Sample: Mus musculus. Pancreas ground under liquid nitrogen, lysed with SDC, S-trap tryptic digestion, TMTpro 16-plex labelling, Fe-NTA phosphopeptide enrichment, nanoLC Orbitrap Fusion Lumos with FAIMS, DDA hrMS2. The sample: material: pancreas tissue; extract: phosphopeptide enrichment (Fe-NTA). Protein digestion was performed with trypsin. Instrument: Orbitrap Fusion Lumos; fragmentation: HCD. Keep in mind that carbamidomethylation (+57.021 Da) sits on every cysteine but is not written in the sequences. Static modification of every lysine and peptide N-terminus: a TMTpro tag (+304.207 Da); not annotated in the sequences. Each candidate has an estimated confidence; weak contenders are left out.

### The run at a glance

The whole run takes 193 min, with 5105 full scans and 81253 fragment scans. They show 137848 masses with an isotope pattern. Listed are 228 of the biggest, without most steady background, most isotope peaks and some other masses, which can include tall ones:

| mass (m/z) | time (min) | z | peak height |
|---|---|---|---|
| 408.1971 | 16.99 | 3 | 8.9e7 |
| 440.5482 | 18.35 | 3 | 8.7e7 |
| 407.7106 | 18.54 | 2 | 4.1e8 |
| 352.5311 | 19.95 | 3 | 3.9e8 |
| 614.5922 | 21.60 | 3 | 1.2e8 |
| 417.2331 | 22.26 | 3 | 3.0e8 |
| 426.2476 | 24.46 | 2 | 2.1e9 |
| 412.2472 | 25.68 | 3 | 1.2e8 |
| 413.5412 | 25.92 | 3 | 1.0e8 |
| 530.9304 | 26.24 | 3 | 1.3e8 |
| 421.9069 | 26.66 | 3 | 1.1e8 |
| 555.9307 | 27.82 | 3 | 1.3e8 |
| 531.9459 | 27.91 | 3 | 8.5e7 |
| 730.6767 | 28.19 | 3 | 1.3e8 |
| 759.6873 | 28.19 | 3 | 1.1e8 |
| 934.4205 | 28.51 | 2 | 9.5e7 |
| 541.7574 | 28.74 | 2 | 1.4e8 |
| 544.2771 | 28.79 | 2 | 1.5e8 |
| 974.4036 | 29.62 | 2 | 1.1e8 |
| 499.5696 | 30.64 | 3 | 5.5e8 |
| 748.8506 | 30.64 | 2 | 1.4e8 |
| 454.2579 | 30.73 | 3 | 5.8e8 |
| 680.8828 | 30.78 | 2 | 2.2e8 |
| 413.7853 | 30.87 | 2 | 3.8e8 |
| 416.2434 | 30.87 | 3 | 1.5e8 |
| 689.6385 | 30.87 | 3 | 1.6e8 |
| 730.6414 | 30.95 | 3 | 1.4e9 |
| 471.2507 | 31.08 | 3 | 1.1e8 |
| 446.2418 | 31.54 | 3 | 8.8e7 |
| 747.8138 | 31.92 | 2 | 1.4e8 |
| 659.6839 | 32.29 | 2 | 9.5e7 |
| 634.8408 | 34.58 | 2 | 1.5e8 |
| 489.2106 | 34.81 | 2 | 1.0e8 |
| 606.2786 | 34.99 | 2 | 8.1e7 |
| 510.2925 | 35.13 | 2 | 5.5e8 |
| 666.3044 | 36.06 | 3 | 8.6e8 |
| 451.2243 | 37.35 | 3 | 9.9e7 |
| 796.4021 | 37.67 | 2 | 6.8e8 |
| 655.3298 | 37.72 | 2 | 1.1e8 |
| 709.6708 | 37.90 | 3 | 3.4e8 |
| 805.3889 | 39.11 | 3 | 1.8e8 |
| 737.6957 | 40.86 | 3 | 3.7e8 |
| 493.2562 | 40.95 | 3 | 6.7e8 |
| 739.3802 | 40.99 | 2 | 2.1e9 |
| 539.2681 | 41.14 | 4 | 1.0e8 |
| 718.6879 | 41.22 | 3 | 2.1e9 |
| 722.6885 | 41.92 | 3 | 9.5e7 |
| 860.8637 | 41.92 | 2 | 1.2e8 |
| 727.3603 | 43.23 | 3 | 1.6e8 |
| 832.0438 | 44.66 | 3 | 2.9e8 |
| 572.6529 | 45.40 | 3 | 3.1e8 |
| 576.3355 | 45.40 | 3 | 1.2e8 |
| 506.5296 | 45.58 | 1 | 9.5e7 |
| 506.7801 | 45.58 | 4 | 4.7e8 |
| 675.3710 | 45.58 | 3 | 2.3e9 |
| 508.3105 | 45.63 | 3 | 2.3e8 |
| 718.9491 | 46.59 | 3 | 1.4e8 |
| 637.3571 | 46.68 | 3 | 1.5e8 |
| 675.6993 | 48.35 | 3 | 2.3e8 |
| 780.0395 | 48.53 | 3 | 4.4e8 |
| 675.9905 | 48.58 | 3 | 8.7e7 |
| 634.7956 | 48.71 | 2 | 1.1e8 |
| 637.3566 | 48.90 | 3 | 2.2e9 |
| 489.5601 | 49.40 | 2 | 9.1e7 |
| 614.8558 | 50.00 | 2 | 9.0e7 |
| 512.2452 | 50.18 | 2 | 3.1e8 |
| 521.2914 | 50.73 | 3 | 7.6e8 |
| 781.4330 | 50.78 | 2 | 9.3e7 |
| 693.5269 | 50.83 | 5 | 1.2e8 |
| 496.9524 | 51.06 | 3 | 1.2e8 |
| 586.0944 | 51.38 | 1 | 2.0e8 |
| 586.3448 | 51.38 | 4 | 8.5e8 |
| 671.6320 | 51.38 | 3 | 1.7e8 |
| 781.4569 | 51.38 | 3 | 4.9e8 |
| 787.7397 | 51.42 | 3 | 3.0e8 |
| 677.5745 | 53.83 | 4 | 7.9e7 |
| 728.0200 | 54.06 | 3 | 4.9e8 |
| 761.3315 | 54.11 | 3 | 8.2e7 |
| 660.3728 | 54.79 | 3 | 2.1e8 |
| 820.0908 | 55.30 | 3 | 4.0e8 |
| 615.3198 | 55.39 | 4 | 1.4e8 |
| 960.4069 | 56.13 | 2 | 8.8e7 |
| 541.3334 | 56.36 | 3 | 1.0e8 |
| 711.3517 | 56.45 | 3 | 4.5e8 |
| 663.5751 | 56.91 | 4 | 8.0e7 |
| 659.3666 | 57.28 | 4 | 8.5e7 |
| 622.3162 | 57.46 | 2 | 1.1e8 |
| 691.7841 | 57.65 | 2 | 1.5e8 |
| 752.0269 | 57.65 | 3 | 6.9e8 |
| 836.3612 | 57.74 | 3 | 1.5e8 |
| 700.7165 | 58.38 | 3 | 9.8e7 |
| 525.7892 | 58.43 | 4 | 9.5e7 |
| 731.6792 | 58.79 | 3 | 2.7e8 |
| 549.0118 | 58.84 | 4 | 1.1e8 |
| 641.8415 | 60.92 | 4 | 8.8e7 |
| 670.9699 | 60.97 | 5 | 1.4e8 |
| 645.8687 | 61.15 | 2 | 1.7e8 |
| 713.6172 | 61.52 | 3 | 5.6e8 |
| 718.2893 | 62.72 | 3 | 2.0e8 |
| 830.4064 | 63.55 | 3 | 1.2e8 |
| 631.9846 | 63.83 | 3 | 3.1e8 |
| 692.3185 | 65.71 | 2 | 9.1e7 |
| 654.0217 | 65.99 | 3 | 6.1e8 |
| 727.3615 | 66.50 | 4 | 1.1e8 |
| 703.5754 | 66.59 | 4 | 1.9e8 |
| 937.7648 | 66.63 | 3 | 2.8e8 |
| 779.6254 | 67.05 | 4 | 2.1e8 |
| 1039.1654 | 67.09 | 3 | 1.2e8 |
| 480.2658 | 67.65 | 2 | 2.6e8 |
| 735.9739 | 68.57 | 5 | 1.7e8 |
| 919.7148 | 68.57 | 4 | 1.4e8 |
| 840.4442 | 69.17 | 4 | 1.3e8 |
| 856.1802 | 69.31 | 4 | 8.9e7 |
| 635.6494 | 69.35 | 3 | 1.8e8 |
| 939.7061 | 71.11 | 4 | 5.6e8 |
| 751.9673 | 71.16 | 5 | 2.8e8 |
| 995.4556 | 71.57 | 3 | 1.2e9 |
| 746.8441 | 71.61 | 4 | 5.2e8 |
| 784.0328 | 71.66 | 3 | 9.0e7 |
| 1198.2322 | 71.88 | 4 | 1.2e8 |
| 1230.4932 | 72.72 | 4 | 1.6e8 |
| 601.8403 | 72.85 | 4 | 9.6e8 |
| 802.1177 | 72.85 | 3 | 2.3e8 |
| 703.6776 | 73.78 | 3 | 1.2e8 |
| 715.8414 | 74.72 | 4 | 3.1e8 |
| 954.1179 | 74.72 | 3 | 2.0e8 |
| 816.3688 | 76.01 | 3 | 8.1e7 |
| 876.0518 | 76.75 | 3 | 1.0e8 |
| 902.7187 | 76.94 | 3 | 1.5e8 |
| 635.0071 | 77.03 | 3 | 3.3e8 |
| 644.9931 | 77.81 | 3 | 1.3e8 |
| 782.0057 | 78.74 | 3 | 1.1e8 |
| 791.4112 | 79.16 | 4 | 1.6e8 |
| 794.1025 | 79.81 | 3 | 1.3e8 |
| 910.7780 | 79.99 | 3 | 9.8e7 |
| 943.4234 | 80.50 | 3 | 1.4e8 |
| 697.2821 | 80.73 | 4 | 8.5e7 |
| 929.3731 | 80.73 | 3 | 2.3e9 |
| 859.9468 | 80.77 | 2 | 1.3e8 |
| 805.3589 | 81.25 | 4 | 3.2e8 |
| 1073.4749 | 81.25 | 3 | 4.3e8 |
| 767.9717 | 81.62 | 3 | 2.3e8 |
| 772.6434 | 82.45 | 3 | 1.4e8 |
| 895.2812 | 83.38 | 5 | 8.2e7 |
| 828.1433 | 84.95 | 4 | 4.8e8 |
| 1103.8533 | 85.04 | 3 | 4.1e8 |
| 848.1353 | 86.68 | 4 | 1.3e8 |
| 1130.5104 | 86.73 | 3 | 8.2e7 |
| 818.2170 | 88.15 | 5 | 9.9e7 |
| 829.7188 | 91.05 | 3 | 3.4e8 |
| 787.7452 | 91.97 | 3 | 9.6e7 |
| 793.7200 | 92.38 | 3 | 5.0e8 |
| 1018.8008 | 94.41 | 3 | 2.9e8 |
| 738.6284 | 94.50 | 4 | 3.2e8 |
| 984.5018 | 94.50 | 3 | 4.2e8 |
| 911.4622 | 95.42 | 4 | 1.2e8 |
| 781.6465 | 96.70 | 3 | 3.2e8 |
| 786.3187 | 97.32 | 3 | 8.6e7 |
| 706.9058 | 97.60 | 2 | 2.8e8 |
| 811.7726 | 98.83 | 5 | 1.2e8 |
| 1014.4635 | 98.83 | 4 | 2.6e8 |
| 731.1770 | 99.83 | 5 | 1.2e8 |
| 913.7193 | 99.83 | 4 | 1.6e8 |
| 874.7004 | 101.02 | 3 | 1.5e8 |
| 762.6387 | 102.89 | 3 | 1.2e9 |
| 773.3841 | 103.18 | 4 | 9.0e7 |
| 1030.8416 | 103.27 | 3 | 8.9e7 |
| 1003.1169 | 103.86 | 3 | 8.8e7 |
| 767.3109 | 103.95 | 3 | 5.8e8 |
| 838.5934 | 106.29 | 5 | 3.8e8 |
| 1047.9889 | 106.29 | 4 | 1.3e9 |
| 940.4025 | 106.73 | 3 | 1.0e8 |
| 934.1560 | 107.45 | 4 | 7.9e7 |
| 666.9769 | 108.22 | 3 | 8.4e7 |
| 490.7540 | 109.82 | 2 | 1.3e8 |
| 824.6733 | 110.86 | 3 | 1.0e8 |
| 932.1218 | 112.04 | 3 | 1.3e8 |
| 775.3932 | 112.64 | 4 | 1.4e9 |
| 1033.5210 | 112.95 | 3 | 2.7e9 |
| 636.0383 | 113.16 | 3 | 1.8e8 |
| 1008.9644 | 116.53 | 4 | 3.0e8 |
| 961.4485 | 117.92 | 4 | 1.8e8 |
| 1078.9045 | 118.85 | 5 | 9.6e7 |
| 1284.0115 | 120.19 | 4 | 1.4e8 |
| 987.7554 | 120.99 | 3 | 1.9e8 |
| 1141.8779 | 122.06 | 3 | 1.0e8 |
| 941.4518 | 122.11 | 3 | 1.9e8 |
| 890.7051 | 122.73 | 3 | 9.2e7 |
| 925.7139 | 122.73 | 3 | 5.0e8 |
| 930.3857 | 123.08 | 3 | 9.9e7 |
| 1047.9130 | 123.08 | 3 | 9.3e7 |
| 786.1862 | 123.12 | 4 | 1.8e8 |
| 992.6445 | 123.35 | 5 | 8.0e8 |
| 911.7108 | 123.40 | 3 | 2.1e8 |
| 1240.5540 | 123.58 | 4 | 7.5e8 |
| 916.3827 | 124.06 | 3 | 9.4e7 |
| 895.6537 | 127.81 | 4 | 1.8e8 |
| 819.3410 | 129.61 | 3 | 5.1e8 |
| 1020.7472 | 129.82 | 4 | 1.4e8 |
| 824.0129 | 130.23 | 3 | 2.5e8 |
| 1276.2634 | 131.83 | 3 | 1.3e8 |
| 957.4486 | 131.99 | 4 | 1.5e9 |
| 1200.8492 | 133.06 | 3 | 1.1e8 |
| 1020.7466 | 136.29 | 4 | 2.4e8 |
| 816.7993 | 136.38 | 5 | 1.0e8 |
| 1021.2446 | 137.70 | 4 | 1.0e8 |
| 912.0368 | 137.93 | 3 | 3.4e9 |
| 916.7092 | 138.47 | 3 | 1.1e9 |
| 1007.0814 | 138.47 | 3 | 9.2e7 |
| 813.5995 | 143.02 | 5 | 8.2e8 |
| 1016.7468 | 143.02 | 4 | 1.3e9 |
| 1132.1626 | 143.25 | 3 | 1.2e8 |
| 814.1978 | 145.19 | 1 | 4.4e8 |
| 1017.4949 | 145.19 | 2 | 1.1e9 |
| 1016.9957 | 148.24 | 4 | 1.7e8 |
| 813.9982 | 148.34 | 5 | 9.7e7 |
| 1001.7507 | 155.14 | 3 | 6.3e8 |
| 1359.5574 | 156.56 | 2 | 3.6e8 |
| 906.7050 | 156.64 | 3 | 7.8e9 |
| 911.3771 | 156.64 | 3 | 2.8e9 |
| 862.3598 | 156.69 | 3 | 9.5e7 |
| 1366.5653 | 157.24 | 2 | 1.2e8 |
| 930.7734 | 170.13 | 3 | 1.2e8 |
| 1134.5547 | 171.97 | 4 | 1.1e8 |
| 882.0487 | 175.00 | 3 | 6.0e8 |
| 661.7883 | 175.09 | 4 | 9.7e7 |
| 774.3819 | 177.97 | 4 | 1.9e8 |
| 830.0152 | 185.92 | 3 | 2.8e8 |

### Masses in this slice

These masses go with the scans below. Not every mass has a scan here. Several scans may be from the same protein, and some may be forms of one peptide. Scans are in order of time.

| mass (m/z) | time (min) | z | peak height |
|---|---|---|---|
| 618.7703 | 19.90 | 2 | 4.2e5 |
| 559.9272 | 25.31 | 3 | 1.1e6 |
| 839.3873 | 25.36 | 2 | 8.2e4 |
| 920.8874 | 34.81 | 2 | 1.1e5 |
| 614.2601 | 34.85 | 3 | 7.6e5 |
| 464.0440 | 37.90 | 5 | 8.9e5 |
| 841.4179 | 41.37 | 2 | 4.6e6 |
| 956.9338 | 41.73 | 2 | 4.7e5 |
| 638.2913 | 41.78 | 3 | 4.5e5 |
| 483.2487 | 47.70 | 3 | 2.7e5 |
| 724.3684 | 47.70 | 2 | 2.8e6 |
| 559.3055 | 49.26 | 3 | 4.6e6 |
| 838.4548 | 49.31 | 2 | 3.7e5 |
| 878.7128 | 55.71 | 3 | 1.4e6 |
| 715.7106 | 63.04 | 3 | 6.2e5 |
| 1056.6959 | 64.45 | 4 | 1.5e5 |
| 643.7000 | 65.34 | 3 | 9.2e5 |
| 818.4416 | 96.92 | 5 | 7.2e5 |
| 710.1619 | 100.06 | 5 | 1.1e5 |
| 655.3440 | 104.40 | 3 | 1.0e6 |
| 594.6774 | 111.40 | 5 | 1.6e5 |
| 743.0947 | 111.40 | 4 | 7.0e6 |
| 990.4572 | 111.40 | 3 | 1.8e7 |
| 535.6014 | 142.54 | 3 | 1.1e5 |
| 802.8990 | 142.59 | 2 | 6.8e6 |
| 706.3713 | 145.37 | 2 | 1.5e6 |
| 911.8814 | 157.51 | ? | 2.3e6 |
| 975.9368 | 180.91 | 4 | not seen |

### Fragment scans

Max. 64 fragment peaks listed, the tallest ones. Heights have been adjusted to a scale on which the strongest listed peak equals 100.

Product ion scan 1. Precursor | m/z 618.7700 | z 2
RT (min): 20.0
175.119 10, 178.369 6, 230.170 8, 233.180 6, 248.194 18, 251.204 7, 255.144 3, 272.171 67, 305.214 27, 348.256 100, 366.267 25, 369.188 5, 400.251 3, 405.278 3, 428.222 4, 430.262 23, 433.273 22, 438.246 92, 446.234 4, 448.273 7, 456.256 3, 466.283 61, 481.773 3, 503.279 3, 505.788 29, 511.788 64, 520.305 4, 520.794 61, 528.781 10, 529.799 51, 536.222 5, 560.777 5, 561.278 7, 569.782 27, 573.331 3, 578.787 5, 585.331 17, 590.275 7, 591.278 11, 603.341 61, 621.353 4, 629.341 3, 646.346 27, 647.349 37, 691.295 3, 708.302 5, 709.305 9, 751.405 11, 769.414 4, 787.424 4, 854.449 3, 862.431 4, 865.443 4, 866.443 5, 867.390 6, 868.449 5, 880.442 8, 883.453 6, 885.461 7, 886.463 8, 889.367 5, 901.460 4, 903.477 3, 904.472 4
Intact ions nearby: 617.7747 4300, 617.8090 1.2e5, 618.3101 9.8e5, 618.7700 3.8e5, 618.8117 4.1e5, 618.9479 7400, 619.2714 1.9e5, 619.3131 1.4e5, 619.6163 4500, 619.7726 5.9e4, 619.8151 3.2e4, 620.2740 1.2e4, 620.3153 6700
Ion assignments: 438.246: y4-H3PO4, 272.171: y2, 603.341: b3-H3PO4, 569.782: precursor-H3PO4++, 305.214: cleaved tag, 433.273: b1, 175.119: y1, 867.390: b5-H3PO4, 536.222: y4, 520.305: b2, 255.144: y2-NH3, 503.279: b2-NH3, 405.278: a1
Best hit: QST[Phospho]PS[Phospho]PR
Probability correct: 0.99
Not ruled out: n/a
Source protein: PALM2-AKAP2 fusion protein (Pakap, O54931)

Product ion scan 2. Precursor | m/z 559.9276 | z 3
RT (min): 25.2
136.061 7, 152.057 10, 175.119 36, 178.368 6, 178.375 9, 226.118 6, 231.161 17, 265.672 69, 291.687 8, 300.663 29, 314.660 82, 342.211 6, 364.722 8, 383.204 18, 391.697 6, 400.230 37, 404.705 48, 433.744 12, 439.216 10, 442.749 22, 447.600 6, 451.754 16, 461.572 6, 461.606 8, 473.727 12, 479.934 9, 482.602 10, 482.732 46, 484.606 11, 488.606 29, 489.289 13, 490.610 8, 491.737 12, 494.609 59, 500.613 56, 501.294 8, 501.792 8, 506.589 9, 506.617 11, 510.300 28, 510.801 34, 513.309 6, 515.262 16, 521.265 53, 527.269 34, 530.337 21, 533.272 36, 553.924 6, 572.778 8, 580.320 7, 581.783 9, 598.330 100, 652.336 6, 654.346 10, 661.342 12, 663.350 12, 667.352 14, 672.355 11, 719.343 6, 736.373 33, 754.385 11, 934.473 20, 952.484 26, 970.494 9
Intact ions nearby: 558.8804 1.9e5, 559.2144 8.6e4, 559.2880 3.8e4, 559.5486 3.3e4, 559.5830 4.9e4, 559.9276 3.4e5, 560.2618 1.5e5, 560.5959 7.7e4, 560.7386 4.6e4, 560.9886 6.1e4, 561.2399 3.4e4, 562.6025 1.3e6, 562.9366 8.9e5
Ion assignments: 598.330: y5, 314.660: b2++, 265.672: b2-H3PO4++, 404.705: b4-H2O++, 400.230: y3, 175.119: y1, 527.269: precursor-H3PO4+++, 952.484: y9-H3PO4, 530.337: b2-H3PO4, 383.204: y3-NH3, 231.161: b1++, 667.352: y6-H3PO4, 491.737: b6-H3PO4++, 754.385: y7-H3PO4, 364.722: b4-H3PO4++, 580.320: y5-H2O, 226.118: internal-PQ, 553.924: precursor-H2O+++
Best hit: RS[Phospho]PTSS[Phospho]PTPQR
Probability correct: 0.95
Not ruled out: n/a
Source protein: Isoform 6 of Dynamin-1 (Dnm1, P39053-6) (or a close relative)

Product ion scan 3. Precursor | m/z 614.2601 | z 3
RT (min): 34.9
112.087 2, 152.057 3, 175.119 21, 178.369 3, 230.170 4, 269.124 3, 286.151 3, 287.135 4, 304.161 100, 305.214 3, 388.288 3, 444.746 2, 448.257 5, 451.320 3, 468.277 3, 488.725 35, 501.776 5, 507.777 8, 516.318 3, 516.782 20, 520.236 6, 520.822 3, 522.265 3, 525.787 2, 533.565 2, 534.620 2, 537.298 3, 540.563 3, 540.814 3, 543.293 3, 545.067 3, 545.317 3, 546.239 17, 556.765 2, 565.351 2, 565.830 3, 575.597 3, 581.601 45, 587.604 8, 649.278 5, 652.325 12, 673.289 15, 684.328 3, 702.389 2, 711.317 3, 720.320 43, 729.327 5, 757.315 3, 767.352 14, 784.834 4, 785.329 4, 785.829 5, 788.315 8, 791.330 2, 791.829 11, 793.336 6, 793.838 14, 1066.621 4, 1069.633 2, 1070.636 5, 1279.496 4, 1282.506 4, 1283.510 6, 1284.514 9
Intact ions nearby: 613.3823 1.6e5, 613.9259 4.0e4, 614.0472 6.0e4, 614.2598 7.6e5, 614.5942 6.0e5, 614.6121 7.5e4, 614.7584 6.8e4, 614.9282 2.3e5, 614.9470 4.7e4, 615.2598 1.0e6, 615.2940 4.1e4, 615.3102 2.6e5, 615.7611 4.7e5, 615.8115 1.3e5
Ion assignments: 304.161: y2, 581.601: precursor-H3PO4+++, 720.320: b10-H3PO4++, 488.725: y8++, 175.119: y1, 546.239: y9++, 767.352: b4-H3PO4, 652.325: b3-H3PO4, 520.236: y4, 649.278: y5, 287.135: y2-NH3, 305.214: cleaved tag, 286.151: y2-H2O, 468.277: b1, 537.298: b2-H3PO4, 112.087: immonium R-NH3
Best hit: YS[Phospho]DDGNRETDER
Probability correct: 0.99
Not ruled out: n/a
Source protein: RAB11-binding protein RELCH (Relch, Q148V7)

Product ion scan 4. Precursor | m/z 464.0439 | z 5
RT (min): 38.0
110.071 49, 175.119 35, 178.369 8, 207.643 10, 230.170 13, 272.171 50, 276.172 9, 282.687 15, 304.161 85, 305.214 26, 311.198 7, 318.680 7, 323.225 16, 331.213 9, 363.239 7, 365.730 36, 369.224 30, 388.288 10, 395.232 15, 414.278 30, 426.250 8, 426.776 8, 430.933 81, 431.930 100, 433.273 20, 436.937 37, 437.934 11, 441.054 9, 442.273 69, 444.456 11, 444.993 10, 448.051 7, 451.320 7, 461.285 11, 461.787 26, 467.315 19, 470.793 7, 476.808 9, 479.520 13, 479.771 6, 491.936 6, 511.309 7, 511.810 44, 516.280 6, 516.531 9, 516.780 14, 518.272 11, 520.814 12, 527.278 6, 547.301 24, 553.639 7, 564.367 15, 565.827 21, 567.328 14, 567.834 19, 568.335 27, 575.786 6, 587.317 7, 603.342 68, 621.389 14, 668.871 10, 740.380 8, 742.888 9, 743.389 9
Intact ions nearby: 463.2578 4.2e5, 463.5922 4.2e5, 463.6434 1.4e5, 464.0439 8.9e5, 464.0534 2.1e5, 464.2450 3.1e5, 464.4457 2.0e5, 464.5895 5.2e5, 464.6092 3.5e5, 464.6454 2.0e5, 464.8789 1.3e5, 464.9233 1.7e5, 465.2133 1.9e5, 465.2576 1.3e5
Ion assignments: 304.161: y2, 442.273: b1, 110.071: immonium H, 175.119: y1, 414.278: a1, 305.214: cleaved tag, 395.232: b5+++, 518.272: y6-H3PO4++, 426.250: y4++, 318.680: b3++, 575.786: y7-H3PO4++
Best hit: HHGKDS[Phospho]DKDER
Probability correct: 0.99
Not ruled out: n/a
Source protein: Ras-responsive element-binding protein 1 (Rreb1, Q3UH06)

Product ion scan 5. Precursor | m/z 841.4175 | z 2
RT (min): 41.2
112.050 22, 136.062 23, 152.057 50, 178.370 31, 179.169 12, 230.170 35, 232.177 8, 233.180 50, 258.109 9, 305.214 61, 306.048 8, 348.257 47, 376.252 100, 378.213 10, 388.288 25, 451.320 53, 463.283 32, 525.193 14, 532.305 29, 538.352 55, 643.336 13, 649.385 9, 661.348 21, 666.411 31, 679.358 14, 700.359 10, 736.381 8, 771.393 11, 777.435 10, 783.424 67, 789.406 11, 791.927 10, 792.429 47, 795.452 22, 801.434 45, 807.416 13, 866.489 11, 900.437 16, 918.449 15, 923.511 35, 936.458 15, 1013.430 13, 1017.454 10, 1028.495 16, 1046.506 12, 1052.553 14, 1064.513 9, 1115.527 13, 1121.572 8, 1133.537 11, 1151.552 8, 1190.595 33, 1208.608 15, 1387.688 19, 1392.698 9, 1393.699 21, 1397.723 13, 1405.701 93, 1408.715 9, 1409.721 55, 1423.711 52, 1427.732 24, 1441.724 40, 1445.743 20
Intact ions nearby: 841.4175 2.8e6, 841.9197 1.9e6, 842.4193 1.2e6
Ion assignments: 376.252: b1, 305.214: cleaved tag, 538.352: y2, 451.320: y1, 792.429: precursor-H3PO4++, 348.257: a1, 923.511: y6, 463.283: b2, 666.411: y3, 532.305: b3-H3PO4, 795.452: y4, 661.348: b4-H3PO4, 1208.608: y9-H3PO4, 918.449: b7-H3PO4, 1052.553: y7, 1046.506: b8-H3PO4, 866.489: y5, 789.406: b6-H3PO4, 1133.537: b9-H3PO4, 777.435: y4-H2O, 649.385: y3-NH3, 258.109: internal-EGA, 1121.572: y8-H3PO4
Best hit: ASS[Phospho]EGAEQSK
Probability correct: 0.99
Not ruled out: n/a
Source protein: Bridging integrator 2 (Bin2, D3Z6Q9)

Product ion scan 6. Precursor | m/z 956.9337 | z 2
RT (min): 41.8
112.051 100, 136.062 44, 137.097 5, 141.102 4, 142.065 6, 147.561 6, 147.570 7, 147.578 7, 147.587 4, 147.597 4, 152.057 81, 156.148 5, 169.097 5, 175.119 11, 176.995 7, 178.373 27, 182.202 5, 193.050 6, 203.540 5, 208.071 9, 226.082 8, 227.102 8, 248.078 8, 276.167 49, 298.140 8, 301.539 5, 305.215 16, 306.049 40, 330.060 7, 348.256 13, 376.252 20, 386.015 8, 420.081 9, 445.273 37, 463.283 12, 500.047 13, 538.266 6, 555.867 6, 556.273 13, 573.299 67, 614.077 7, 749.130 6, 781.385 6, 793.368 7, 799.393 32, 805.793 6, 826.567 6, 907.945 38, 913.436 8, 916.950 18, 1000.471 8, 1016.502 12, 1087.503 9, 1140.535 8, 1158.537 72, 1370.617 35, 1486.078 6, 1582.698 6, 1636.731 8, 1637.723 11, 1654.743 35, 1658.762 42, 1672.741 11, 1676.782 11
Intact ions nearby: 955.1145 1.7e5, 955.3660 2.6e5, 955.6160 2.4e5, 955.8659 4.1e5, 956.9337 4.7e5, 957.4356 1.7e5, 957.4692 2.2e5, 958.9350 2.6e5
Ion assignments: 1158.537: y11, 573.299: y5, 276.167: y2, 907.945: precursor-H3PO4++, 445.273: b2-H3PO4, 1370.617: y13, 799.393: y7, 376.252: b1, 305.215: cleaved tag, 348.256: a1, 556.273: y5-NH3, 1016.502: b8-H3PO4, 175.119: y1, 1087.503: y10, 1000.471: y9, 1140.535: y11-H2O, 298.140: internal-EPA, 913.436: y8, 227.102: internal-PE, 781.385: y7-H2O, 169.097: internal-PA, 141.102: internal-PA-CO
Best hit: AS[Phospho]PDASSNPEPAETR
Probability correct: 0.99
Not ruled out: n/a
Source protein: Bridging integrator 2 (Bin2, D3Z6Q9)

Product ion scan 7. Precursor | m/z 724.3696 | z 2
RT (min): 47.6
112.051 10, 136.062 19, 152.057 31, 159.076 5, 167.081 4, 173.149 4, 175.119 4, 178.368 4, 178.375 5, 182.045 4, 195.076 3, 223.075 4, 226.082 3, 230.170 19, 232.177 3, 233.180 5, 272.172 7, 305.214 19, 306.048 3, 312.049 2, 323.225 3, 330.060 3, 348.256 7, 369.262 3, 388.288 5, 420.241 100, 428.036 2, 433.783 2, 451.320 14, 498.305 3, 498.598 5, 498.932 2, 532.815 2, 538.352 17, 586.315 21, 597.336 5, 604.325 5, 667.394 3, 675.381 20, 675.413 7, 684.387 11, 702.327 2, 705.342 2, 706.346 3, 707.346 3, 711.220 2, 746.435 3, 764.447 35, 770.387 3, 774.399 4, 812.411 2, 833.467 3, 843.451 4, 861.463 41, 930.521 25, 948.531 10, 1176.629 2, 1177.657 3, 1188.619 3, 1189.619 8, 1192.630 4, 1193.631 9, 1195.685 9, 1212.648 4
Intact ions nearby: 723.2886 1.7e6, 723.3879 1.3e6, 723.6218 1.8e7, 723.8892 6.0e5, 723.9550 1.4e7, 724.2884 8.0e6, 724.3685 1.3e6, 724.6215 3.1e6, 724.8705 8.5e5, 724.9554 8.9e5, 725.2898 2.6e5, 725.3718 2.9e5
Ion assignments: 420.241: b1, 764.447: y4, 930.521: y6-H3PO4, 586.315: b3-H3PO4, 675.381: precursor-H3PO4++, 305.214: cleaved tag, 538.352: y2, 451.320: y1, 833.467: y5-H3PO4, 746.435: y4-H2O, 667.394: y3, 812.411: b5-H3PO4
Best hit: DPS[Phospho]PESK
Probability correct: 0.99
Not ruled out: n/a
Source protein: Polyhomeotic-like protein 3 (Phc3, Q8CHP6)

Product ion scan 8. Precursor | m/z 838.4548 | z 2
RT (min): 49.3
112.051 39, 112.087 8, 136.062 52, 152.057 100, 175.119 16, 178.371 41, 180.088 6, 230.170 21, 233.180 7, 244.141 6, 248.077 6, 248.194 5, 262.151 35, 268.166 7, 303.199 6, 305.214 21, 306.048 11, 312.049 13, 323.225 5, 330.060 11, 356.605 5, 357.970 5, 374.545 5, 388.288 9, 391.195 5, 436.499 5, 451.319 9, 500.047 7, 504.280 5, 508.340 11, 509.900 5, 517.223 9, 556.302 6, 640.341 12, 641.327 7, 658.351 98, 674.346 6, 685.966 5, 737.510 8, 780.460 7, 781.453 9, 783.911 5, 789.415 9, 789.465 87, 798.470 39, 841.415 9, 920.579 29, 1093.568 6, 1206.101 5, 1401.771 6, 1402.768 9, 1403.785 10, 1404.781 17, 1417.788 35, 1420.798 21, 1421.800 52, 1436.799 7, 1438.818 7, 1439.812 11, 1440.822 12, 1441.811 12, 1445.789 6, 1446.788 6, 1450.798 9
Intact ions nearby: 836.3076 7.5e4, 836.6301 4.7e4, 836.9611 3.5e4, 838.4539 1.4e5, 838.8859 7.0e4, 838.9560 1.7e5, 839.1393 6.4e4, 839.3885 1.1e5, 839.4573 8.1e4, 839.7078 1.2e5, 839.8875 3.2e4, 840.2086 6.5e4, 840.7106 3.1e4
Ion assignments: 658.351: y6, 789.465: precursor-H3PO4++, 262.151: y2, 920.579: b4-H3PO4, 305.214: cleaved tag, 175.119: y1, 640.341: y6-H2O, 841.415: y9-H3PO4, 737.510: b1, 112.087: immonium R-NH3, 641.327: y6-NH3, 268.166: internal-PGL, 244.141: y2-H2O, 391.195: y3, 504.280: y4
Best hit: KGGS[Phospho]PGLESR
Probability correct: 0.99
Not ruled out: n/a
Source protein: Polyhomeotic-like protein 3 (Phc3, Q8CHP6)

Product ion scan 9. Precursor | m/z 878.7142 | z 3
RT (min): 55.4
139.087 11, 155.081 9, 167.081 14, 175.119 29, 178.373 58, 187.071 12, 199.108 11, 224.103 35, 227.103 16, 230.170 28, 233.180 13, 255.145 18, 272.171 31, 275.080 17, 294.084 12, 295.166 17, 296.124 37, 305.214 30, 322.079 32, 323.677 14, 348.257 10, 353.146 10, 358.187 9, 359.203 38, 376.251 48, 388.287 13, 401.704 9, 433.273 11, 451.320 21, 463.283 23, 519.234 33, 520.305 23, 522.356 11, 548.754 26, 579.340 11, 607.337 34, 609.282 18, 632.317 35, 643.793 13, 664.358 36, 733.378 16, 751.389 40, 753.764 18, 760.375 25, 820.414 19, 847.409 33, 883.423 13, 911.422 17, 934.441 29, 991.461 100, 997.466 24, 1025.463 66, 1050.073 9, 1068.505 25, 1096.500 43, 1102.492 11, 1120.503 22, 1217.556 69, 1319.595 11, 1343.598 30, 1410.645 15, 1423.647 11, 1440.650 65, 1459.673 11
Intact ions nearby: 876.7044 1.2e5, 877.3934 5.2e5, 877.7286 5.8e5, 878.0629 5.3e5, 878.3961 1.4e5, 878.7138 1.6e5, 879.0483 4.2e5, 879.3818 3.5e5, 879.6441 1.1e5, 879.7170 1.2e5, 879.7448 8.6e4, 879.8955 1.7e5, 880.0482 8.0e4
Ion assignments: 991.461: y9, 1217.556: y11, 1025.463: b8, 1440.650: y14-H3PO4, 376.251: b1, 1096.500: b9, 751.389: b6, 359.203: y3, 664.358: b5, 632.317: y5, 607.337: b4, 519.234: y4, 847.409: y7, 322.079: internal-PGS[Phospho], 272.171: y2, 305.214: cleaved tag, 1343.598: y13-H3PO4, 175.119: y1, 934.441: y8, 760.375: y6, 1068.505: a9, 997.466: a8, 463.283: b2, 520.305: b3, 1120.503: y10, 609.282: y11++, 255.145: y2-NH3, 275.080: internal-CN, 911.422: b7, 733.378: b6-H2O, 227.103: internal-PE, 883.423: a7, 643.793: y12-H3PO4++, 187.071: internal-EG, 1102.492: y10-H2O, 579.340: a4, 199.108: internal-PE-CO, 1319.595: b12-H3PO4, 348.257: a1, 155.081: internal-PG
Best hit: ASGSGSCNAPGS[Phospho]PEGSSQLCSPR
Probability correct: 0.99
Not ruled out: n/a
Source protein: Bridging integrator 2 (Bin2, D3Z6Q9)

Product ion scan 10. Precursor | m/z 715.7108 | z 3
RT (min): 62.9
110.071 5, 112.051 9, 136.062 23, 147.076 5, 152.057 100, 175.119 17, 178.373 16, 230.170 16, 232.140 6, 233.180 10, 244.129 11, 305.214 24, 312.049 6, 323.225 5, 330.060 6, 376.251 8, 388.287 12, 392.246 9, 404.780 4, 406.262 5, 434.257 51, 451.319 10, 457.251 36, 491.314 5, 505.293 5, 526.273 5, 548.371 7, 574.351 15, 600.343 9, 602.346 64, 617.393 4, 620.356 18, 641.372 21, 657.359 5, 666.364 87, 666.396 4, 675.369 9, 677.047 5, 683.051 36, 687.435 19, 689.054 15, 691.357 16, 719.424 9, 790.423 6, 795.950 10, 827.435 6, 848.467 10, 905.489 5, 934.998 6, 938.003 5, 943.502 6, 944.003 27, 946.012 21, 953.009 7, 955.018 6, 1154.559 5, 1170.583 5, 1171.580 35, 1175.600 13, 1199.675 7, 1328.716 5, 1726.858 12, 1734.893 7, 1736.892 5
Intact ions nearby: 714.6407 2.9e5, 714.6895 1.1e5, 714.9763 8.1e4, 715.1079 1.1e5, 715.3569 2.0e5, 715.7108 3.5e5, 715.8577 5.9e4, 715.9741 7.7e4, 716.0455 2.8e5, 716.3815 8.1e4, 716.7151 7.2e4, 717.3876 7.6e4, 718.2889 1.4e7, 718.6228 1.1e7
Ion assignments: 602.346: b3-H2O, 683.051: precursor-H3PO4+++, 457.251: y4, 305.214: cleaved tag, 620.356: b3, 175.119: y1, 795.950: b10-H3PO4++, 848.467: b5, 600.343: y9-H3PO4++, 392.246: b1, 719.424: b4, 1199.675: y9-H3PO4, 232.140: y2, 905.489: b6, 1328.716: y10-H3PO4, 491.314: b2, 526.273: y5-H3PO4, 617.393: internal-PSK
Best hit: SVEVEGPSKS[Phospho]PQGR
Probability correct: 0.95
Not ruled out: n/a
Source protein: ORC ubiquitin ligase 1 (Obi1, Q8K2Y0)

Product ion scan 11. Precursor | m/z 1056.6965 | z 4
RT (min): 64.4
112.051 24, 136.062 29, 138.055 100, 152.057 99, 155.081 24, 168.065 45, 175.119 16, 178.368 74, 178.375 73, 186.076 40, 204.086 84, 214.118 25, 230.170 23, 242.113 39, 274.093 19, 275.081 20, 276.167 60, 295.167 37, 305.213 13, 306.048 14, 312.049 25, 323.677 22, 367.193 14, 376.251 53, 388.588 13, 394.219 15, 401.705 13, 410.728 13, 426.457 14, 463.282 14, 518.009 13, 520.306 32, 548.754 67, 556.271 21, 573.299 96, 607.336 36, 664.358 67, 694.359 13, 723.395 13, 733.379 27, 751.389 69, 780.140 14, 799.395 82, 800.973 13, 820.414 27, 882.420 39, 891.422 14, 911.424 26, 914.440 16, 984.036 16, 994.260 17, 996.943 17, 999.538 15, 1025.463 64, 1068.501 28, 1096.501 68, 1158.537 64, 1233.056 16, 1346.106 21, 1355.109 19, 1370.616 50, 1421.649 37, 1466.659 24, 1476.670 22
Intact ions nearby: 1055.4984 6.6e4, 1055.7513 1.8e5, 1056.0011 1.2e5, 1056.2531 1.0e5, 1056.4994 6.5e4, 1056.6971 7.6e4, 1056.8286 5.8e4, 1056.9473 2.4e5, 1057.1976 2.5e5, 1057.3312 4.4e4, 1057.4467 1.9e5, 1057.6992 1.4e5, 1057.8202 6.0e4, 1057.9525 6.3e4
Ion assignments: 573.299: y5, 799.395: y7, 751.389: b6, 1096.501: b9, 664.358: b5, 1025.463: b8, 1158.537: y11, 276.167: y2, 376.251: b1, 1370.616: y13, 882.420: y17-H2O++, 607.336: b4, 520.306: b3, 1068.501: a9, 733.379: b6-H2O, 911.424: b7, 155.081: internal-PG, 556.271: y5-NH3, 275.081: internal-CN, 1355.109: y26-H3PO4++, 175.119: y1, 463.282: b2, 891.422: y17++, 723.395: a6, 305.213: cleaved tag
Best hit: ASGSGSCNAPGS[Phospho]PEGSSQLCS[Phospho]PRASPDASSNPEPAETR
Probability correct: 0.35
Not ruled out: ASGSGSCNAPGS[Phospho]PEGSSQLCSPRAS[Phospho]PDASSNPEPAETR, probability 0.25; ASGSGSCNAPGSPEGSSQLCS[Phospho]PRAS[Phospho]PDASSNPEPAETR, probability 0.10; ASGSGSCNAPGS[Phospho]PEGS[Phospho]SQLCSPRASPDASSNPEPAETR, probability 0.05
The site of the modification is ambiguous.
Source protein: Bridging integrator 2 (Bin2, D3Z6Q9), if the peptide is right

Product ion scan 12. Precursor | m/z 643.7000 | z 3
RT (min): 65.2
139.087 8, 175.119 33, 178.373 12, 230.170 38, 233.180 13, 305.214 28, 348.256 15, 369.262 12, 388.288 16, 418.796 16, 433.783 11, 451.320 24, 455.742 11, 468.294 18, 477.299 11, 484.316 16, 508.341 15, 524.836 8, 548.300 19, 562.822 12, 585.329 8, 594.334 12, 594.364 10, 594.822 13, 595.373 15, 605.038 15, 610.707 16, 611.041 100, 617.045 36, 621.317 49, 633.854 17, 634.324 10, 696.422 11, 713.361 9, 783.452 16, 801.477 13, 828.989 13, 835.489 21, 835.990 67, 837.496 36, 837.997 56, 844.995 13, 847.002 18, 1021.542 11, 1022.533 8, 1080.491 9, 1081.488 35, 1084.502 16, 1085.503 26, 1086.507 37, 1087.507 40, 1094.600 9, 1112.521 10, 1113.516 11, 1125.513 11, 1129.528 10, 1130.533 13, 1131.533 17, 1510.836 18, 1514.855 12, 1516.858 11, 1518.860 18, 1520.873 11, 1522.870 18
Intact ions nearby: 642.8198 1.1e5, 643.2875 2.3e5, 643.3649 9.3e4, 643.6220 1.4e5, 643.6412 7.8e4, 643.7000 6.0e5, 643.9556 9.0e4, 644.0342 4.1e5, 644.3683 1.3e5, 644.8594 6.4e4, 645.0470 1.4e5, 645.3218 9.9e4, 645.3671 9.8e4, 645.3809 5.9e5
Ion assignments: 611.041: precursor-H3PO4+++, 305.214: cleaved tag, 451.320: y1, 468.294: b3-H3PO4++, 783.452: y5, 595.373: y3, 508.341: y2, 369.262: b1++, 433.783: b2++, 696.422: y4, 1094.600: y8-H3PO4, 524.836: b4-H3PO4++
Best hit: KES[Phospho]LSTSGK
Probability correct: 0.99
Not ruled out: n/a
Source protein: Ras-responsive element-binding protein 1 (Rreb1, Q3UH06)

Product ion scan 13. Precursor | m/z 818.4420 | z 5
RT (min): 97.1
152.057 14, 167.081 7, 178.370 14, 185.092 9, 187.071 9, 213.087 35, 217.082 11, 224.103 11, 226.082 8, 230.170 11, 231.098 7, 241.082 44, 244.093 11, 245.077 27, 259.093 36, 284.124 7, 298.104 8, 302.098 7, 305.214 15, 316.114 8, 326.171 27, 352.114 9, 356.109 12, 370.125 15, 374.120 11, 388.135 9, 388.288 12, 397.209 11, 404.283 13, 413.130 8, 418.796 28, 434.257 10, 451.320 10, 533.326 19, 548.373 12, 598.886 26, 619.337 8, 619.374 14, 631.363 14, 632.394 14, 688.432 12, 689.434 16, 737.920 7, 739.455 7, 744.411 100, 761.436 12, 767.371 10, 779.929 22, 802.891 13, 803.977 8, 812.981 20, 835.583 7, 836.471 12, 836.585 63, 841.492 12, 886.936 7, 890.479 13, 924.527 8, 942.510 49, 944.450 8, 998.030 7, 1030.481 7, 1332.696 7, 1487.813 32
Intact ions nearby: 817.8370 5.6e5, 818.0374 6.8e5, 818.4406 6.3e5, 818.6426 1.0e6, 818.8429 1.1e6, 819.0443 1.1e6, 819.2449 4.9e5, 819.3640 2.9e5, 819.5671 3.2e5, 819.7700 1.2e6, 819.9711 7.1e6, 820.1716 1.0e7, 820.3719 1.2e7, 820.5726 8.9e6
Ion assignments: 744.411: y11++, 836.585: b2, 942.510: y15++, 241.082: internal-EE-H2O, 259.093: internal-EE, 213.087: internal-PD, 1487.813: y11, 418.796: b2++, 326.171: internal-PDL, 598.886: b6-H3PO4++, 779.929: y12++, 812.981: b10-H3PO4++, 305.214: cleaved tag, 631.363: y9++, 890.479: b11++, 404.283: b1, 548.373: y2, 841.492: b11-H3PO4++, 836.471: y13++, 397.209: internal-PDLA, 451.320: y1, 187.071: internal-EG, 185.092: internal-PS, 998.030: y16-NH3++, 737.920: b8-H2O++, 167.081: internal-PS-H2O, 231.098: internal-TE, 284.124: internal-EGP
Best hit: VKPPPS[Phospho]PTTEGPSLQPDLAPEEAAGTQRPK
Probability correct: 0.90
Not ruled out: n/a
Source protein: PALM2-AKAP2 fusion protein (Pakap, O54931)

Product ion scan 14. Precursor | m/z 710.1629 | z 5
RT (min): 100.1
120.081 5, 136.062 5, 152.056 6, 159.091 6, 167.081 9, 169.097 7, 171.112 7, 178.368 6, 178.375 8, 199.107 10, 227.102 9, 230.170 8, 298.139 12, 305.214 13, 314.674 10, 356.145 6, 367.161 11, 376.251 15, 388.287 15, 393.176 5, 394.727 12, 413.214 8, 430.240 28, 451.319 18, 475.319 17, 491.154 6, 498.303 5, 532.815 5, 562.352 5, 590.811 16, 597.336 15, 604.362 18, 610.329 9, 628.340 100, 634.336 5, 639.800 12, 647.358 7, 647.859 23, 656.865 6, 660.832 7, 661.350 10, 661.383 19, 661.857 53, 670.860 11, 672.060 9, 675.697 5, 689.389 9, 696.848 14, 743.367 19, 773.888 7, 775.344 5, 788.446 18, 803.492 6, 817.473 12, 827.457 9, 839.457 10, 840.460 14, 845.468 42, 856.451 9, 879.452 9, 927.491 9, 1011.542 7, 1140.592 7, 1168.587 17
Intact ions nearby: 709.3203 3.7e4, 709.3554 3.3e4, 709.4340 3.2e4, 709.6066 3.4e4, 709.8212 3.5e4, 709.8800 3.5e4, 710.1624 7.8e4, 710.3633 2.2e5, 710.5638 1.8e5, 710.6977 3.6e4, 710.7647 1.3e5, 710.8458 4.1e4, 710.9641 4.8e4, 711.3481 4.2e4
Ion assignments: 628.340: y6, 845.468: b6, 430.240: y4, 661.383: b4, 743.367: y7, 604.362: b3, 788.446: internal-PEEK, 475.319: b2, 376.251: b1, 305.214: cleaved tag, 298.139: internal-PAE, 817.473: a6, 314.674: y6++, 927.491: y9, 856.451: y8, 827.457: b6-H2O, 610.329: y6-H2O, 413.214: y4-NH3, 1011.542: b8-H3PO4, 356.145: internal-EPE, 491.154: internal-PS[Phospho]PE
Best hit: AVEGPSPS[Phospho]PEPEEKPAESLAIDPTPGTR
Probability correct: 0.55
Not ruled out: AVEGPSPSPEPEEKPAES[Phospho]LAIDPTPGTR, probability 0.30
The site of the modification is ambiguous.
Source protein: Ras-responsive element-binding protein 1 (Rreb1, Q3UH06)

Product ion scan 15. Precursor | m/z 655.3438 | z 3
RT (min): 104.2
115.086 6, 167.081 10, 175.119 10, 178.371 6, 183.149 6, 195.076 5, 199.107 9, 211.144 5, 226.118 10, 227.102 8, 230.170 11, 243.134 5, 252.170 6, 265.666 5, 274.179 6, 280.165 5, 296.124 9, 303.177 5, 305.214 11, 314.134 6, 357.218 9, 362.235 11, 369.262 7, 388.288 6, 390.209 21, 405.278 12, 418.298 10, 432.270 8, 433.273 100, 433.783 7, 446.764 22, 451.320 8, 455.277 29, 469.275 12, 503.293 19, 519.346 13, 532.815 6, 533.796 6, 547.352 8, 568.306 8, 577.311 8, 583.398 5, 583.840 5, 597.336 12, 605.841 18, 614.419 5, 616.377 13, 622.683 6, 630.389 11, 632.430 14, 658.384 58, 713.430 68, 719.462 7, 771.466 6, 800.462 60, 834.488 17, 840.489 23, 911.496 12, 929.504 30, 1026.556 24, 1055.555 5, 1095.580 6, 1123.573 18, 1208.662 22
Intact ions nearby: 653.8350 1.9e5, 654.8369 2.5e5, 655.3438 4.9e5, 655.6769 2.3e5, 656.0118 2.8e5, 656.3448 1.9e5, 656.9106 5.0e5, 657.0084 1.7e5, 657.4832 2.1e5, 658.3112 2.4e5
Ion assignments: 433.273: b2, 713.430: y7, 800.462: y8, 658.384: b4, 929.504: y9, 1026.556: y10, 840.489: b6-H3PO4, 1208.662: y12-H3PO4, 390.209: y4, 503.293: y5, 616.377: y6, 405.278: a2, 911.496: y9-H2O, 362.235: b1, 305.214: cleaved tag, 630.389: a4, 226.118: internal-PQ, 175.119: y1, 199.107: internal-PE-CO, 296.124: internal-PES-H2O, 357.218: y7++, 227.102: internal-PE, 771.466: b5, 183.149: internal-PL-CO, 314.134: internal-PES, 1095.580: y11-H3PO4, 622.683: precursor-H3PO4+++, 211.144: internal-PL, 303.177: y3
Best hit: GAPQLS[Phospho]PESPLLSGAR
Probability correct: 0.99
Not ruled out: n/a
Source protein: Max-like protein X (Mlx, O08609)

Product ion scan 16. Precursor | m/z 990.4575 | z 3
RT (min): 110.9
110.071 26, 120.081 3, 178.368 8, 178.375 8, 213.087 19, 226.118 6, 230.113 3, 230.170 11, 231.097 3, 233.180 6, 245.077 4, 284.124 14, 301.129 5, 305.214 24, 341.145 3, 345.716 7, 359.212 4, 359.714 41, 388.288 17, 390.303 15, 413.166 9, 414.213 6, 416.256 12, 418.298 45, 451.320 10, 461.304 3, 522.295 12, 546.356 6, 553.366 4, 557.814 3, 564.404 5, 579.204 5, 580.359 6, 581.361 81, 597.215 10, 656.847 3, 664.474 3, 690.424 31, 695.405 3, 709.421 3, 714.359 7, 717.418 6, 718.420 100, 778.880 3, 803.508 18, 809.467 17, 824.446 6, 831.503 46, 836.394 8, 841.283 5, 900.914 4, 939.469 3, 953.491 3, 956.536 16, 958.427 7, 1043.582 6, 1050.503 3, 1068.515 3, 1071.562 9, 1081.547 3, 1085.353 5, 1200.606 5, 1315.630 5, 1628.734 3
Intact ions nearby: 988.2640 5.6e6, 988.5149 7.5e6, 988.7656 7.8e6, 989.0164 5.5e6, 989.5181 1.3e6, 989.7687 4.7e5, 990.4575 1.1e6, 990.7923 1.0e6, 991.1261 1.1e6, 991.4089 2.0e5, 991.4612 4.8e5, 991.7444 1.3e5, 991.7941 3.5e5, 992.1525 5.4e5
Ion assignments: 718.420: b3, 581.361: b2, 831.503: b4, 418.298: b1, 359.714: b3++, 690.424: a3, 110.071: immonium H, 305.214: cleaved tag, 213.087: internal-PD, 803.508: a4, 809.467: y4, 956.536: y5, 390.303: a1, 284.124: internal-PDA, 522.295: b6++, 416.256: b4++, 413.166: internal-PDAE, 1071.562: y6, 836.394: b12-H3PO4++, 958.427: b14-H3PO4++, 714.359: b10-H3PO4++, 824.446: internal-EDFK, 1043.582: b6, 414.213: internal-YHL, 1200.606: y7, 301.129: internal-YH, 1315.630: y8, 900.914: b13-H3PO4++, 553.366: a2, 245.077: internal-DE, 557.814: b7++, 709.421: internal-FKE, 231.097: y2-NH3, 695.405: internal-DFK, 656.847: b9-H3PO4++, 230.113: y2-H2O, 778.880: b11-H3PO4++, 120.081: immonium F, 1628.734: y11-H3PO4
Best hit: IYHLPDAES[Phospho]DEDEDFKEQT
Probability correct: 0.99
Not ruled out: n/a
Source protein: Septin-2 (Septin2, P42208)

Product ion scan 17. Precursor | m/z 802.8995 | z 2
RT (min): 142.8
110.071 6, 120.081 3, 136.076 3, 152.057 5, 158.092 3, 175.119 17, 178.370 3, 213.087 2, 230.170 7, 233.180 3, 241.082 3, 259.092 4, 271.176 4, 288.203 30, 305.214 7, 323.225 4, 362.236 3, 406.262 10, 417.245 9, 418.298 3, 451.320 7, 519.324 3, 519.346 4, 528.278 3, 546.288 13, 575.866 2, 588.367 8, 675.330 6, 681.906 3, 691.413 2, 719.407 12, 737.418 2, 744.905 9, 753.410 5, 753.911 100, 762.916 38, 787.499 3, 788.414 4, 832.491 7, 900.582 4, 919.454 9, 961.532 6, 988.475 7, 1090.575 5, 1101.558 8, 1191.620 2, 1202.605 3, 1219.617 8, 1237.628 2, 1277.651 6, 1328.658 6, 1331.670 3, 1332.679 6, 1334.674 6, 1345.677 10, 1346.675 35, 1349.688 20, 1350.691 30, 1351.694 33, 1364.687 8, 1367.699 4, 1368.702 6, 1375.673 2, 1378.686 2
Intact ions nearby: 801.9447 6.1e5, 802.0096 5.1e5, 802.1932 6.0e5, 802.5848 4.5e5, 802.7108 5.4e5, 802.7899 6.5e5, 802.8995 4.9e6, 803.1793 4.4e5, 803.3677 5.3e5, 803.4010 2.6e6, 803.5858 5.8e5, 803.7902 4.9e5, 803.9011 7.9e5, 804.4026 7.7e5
Ion assignments: 753.911: precursor-H3PO4++, 288.203: y2, 175.119: y1, 546.288: y4, 719.407: b4-H3PO4, 406.262: b1, 919.454: y7, 417.245: y3, 588.367: b3-H3PO4, 1101.558: y9-H3PO4, 1219.617: b8-H3PO4, 832.491: b5-H3PO4, 305.214: cleaved tag, 988.475: y8-H3PO4, 961.532: b6-H3PO4, 675.330: y5, 1090.575: b7-H3PO4, 259.092: internal-EE, 788.414: y6, 271.176: y2-NH3, 519.346: b2, 158.092: y1-NH3, 528.278: y4-H2O, 241.082: internal-EE-H2O
Best hit: TLS[Phospho]MIEEEIR
Probability correct: 0.99
Not ruled out: n/a
Source protein: PALM2-AKAP2 fusion protein (Pakap, O54931)

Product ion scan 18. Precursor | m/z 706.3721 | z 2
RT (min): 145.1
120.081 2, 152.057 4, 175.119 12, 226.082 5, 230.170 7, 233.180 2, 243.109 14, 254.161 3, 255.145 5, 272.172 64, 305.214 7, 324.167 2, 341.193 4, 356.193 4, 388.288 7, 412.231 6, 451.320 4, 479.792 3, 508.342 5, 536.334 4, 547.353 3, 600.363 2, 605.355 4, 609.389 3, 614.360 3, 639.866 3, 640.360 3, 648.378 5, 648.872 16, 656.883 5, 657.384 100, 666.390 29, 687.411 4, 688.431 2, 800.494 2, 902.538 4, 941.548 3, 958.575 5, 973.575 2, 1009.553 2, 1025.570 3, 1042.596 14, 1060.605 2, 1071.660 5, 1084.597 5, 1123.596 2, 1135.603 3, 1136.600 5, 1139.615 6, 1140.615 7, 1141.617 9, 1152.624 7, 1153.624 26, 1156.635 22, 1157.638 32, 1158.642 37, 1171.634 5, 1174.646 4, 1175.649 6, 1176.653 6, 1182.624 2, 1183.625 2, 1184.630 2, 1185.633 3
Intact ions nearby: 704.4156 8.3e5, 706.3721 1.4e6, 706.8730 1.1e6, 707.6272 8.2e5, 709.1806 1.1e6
Ion assignments: 657.384: precursor-H3PO4++, 272.172: y2, 1042.596: b7-H3PO4, 175.119: y1, 305.214: cleaved tag, 255.145: y2-NH3, 341.193: y3-H3PO4, 254.161: y2-H2O, 973.575: b6, 688.431: b3
Best hit: VRQSTPS[Phospho]PR
Probability correct: 0.98
Not ruled out: n/a
Source protein: PALM2-AKAP2 fusion protein (Pakap, O54931)

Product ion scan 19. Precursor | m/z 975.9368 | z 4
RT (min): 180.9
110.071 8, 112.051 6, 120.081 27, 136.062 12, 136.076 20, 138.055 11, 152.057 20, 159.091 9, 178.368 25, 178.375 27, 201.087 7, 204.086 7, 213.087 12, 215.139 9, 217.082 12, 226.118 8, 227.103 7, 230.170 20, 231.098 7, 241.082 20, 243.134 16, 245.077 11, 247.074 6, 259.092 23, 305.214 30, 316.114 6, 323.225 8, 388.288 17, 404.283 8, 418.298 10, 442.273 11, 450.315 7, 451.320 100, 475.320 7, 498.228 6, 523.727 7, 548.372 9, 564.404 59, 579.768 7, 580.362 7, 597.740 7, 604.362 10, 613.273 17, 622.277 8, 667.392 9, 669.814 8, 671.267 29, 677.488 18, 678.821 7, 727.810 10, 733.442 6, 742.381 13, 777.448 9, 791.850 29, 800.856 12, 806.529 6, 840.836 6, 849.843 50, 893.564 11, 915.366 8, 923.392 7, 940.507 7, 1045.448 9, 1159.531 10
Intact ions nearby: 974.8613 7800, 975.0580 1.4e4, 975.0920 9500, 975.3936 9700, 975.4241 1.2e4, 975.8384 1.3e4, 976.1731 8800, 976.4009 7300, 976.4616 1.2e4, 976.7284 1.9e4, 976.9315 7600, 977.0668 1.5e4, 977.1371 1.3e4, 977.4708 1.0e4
Ion assignments: 451.320: y1, 564.404: y2, 849.843: b12++, 305.214: cleaved tag, 671.267: b9++, 677.488: y3, 742.381: b4, 800.856: b12-H3PO4++, 442.273: b1, 893.564: y5, 727.810: b10++, 1159.531: y17++, 915.366: b13++, 622.277: b9-H3PO4++, 110.071: immonium H, 597.740: b8-H2O++, 678.821: b10-H3PO4++, 806.529: y4, 840.836: b12-H2O++
Best hit: HADNSS[Phospho]DTEIEDMMAEETLEEMDSELLK
Probability correct: 0.45
Not ruled out: HADNS[Phospho]SDTEIEDMMAEETLEEMDSELLK, probability 0.30; HADNSSDT[Phospho]EIEDMMAEETLEEMDSELLK, probability 0.10
The site of the modification is ambiguous.
Source protein: Polyhomeotic-like protein 3 (Phc3, Q8CHP6)

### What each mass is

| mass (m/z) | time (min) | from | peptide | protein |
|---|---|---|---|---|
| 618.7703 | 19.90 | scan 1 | QST[Phospho]PS[Phospho]PR | Pakap |
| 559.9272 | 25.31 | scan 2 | RS[Phospho]PTSS[Phospho]PTPQR | Dnm1 (or a close relative) |
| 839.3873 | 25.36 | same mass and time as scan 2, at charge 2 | RS[Phospho]PTSS[Phospho]PTPQR | Dnm1 (or a close relative) |
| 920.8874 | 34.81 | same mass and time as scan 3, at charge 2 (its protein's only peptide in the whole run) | YS[Phospho]DDGNRETDER | Relch (rests on one peptide) |
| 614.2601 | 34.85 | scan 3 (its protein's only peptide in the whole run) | YS[Phospho]DDGNRETDER | Relch (rests on one peptide) |
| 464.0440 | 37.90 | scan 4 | HHGKDS[Phospho]DKDER | Rreb1 |
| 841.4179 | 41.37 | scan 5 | ASS[Phospho]EGAEQSK | Bin2 |
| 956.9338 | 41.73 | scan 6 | AS[Phospho]PDASSNPEPAETR | Bin2 |
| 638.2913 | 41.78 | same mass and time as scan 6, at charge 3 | AS[Phospho]PDASSNPEPAETR | Bin2 |
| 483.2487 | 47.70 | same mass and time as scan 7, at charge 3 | DPS[Phospho]PESK | Phc3 |
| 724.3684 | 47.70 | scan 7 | DPS[Phospho]PESK | Phc3 |
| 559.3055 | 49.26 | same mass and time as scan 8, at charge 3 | KGGS[Phospho]PGLESR | Phc3 |
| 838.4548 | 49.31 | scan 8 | KGGS[Phospho]PGLESR | Phc3 |
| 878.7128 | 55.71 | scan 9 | ASGSGSCNAPGS[Phospho]PEGSSQLCSPR | Bin2 |
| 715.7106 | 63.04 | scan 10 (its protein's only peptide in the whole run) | SVEVEGPSKS[Phospho]PQGR | Obi1 (rests on one peptide) |
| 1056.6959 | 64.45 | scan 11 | ASGSGSCNAPGS[Phospho]PEGSSQLCS[Phospho]PRASPDASSNPEPAETR (only a guess) | Bin2, if the peptide is right |
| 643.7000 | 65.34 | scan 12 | KES[Phospho]LSTSGK | Rreb1 |
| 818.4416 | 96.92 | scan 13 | VKPPPS[Phospho]PTTEGPSLQPDLAPEEAAGTQRPK | Pakap |
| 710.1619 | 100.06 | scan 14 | AVEGPSPS[Phospho]PEPEEKPAESLAIDPTPGTR (site uncertain) | Rreb1 |
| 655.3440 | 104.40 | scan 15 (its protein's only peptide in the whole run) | GAPQLS[Phospho]PESPLLSGAR | Mlx (rests on one peptide) |
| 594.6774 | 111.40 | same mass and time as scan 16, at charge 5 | IYHLPDAES[Phospho]DEDEDFKEQT | Septin2 |
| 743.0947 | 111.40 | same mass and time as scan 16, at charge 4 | IYHLPDAES[Phospho]DEDEDFKEQT | Septin2 |
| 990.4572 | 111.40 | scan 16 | IYHLPDAES[Phospho]DEDEDFKEQT | Septin2 |
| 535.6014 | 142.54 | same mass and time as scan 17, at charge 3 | TLS[Phospho]MIEEEIR | Pakap |
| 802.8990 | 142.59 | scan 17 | TLS[Phospho]MIEEEIR | Pakap |
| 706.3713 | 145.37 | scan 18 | VRQSTPS[Phospho]PR | Pakap |
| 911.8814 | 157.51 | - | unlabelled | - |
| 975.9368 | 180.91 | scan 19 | HADNSS[Phospho]DTEIEDMMAEETLEEMDSELLK (site uncertain) | Phc3 |

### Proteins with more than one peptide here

- Scans 1, 13, 17 and 18: 4 peptides of PALM2-AKAP2 fusion protein (Pakap, O54931). These scans cover residues 934-943, 958-966 and 990-1019 of its 1089 residues.
- Scans 4, 12 and 14: 3 peptides of Ras-responsive element-binding protein 1 (Rreb1, Q3UH06). These scans cover residues 1445-1472, 1578-1588 and 1627-1635 of its 1700 residues.
- Scans 5, 6 and 9: 3 peptides of Bridging integrator 2 (Bin2, D3Z6Q9). These scans cover residues 390-399 and 419-456 of its 489 residues. Scan 11 may belong here too.
- Scans 7, 8 and 19: 3 peptides of Polyhomeotic-like protein 3 (Phc3, Q8CHP6). These scans cover residues 259-275 and 755-782 of its 981 residues.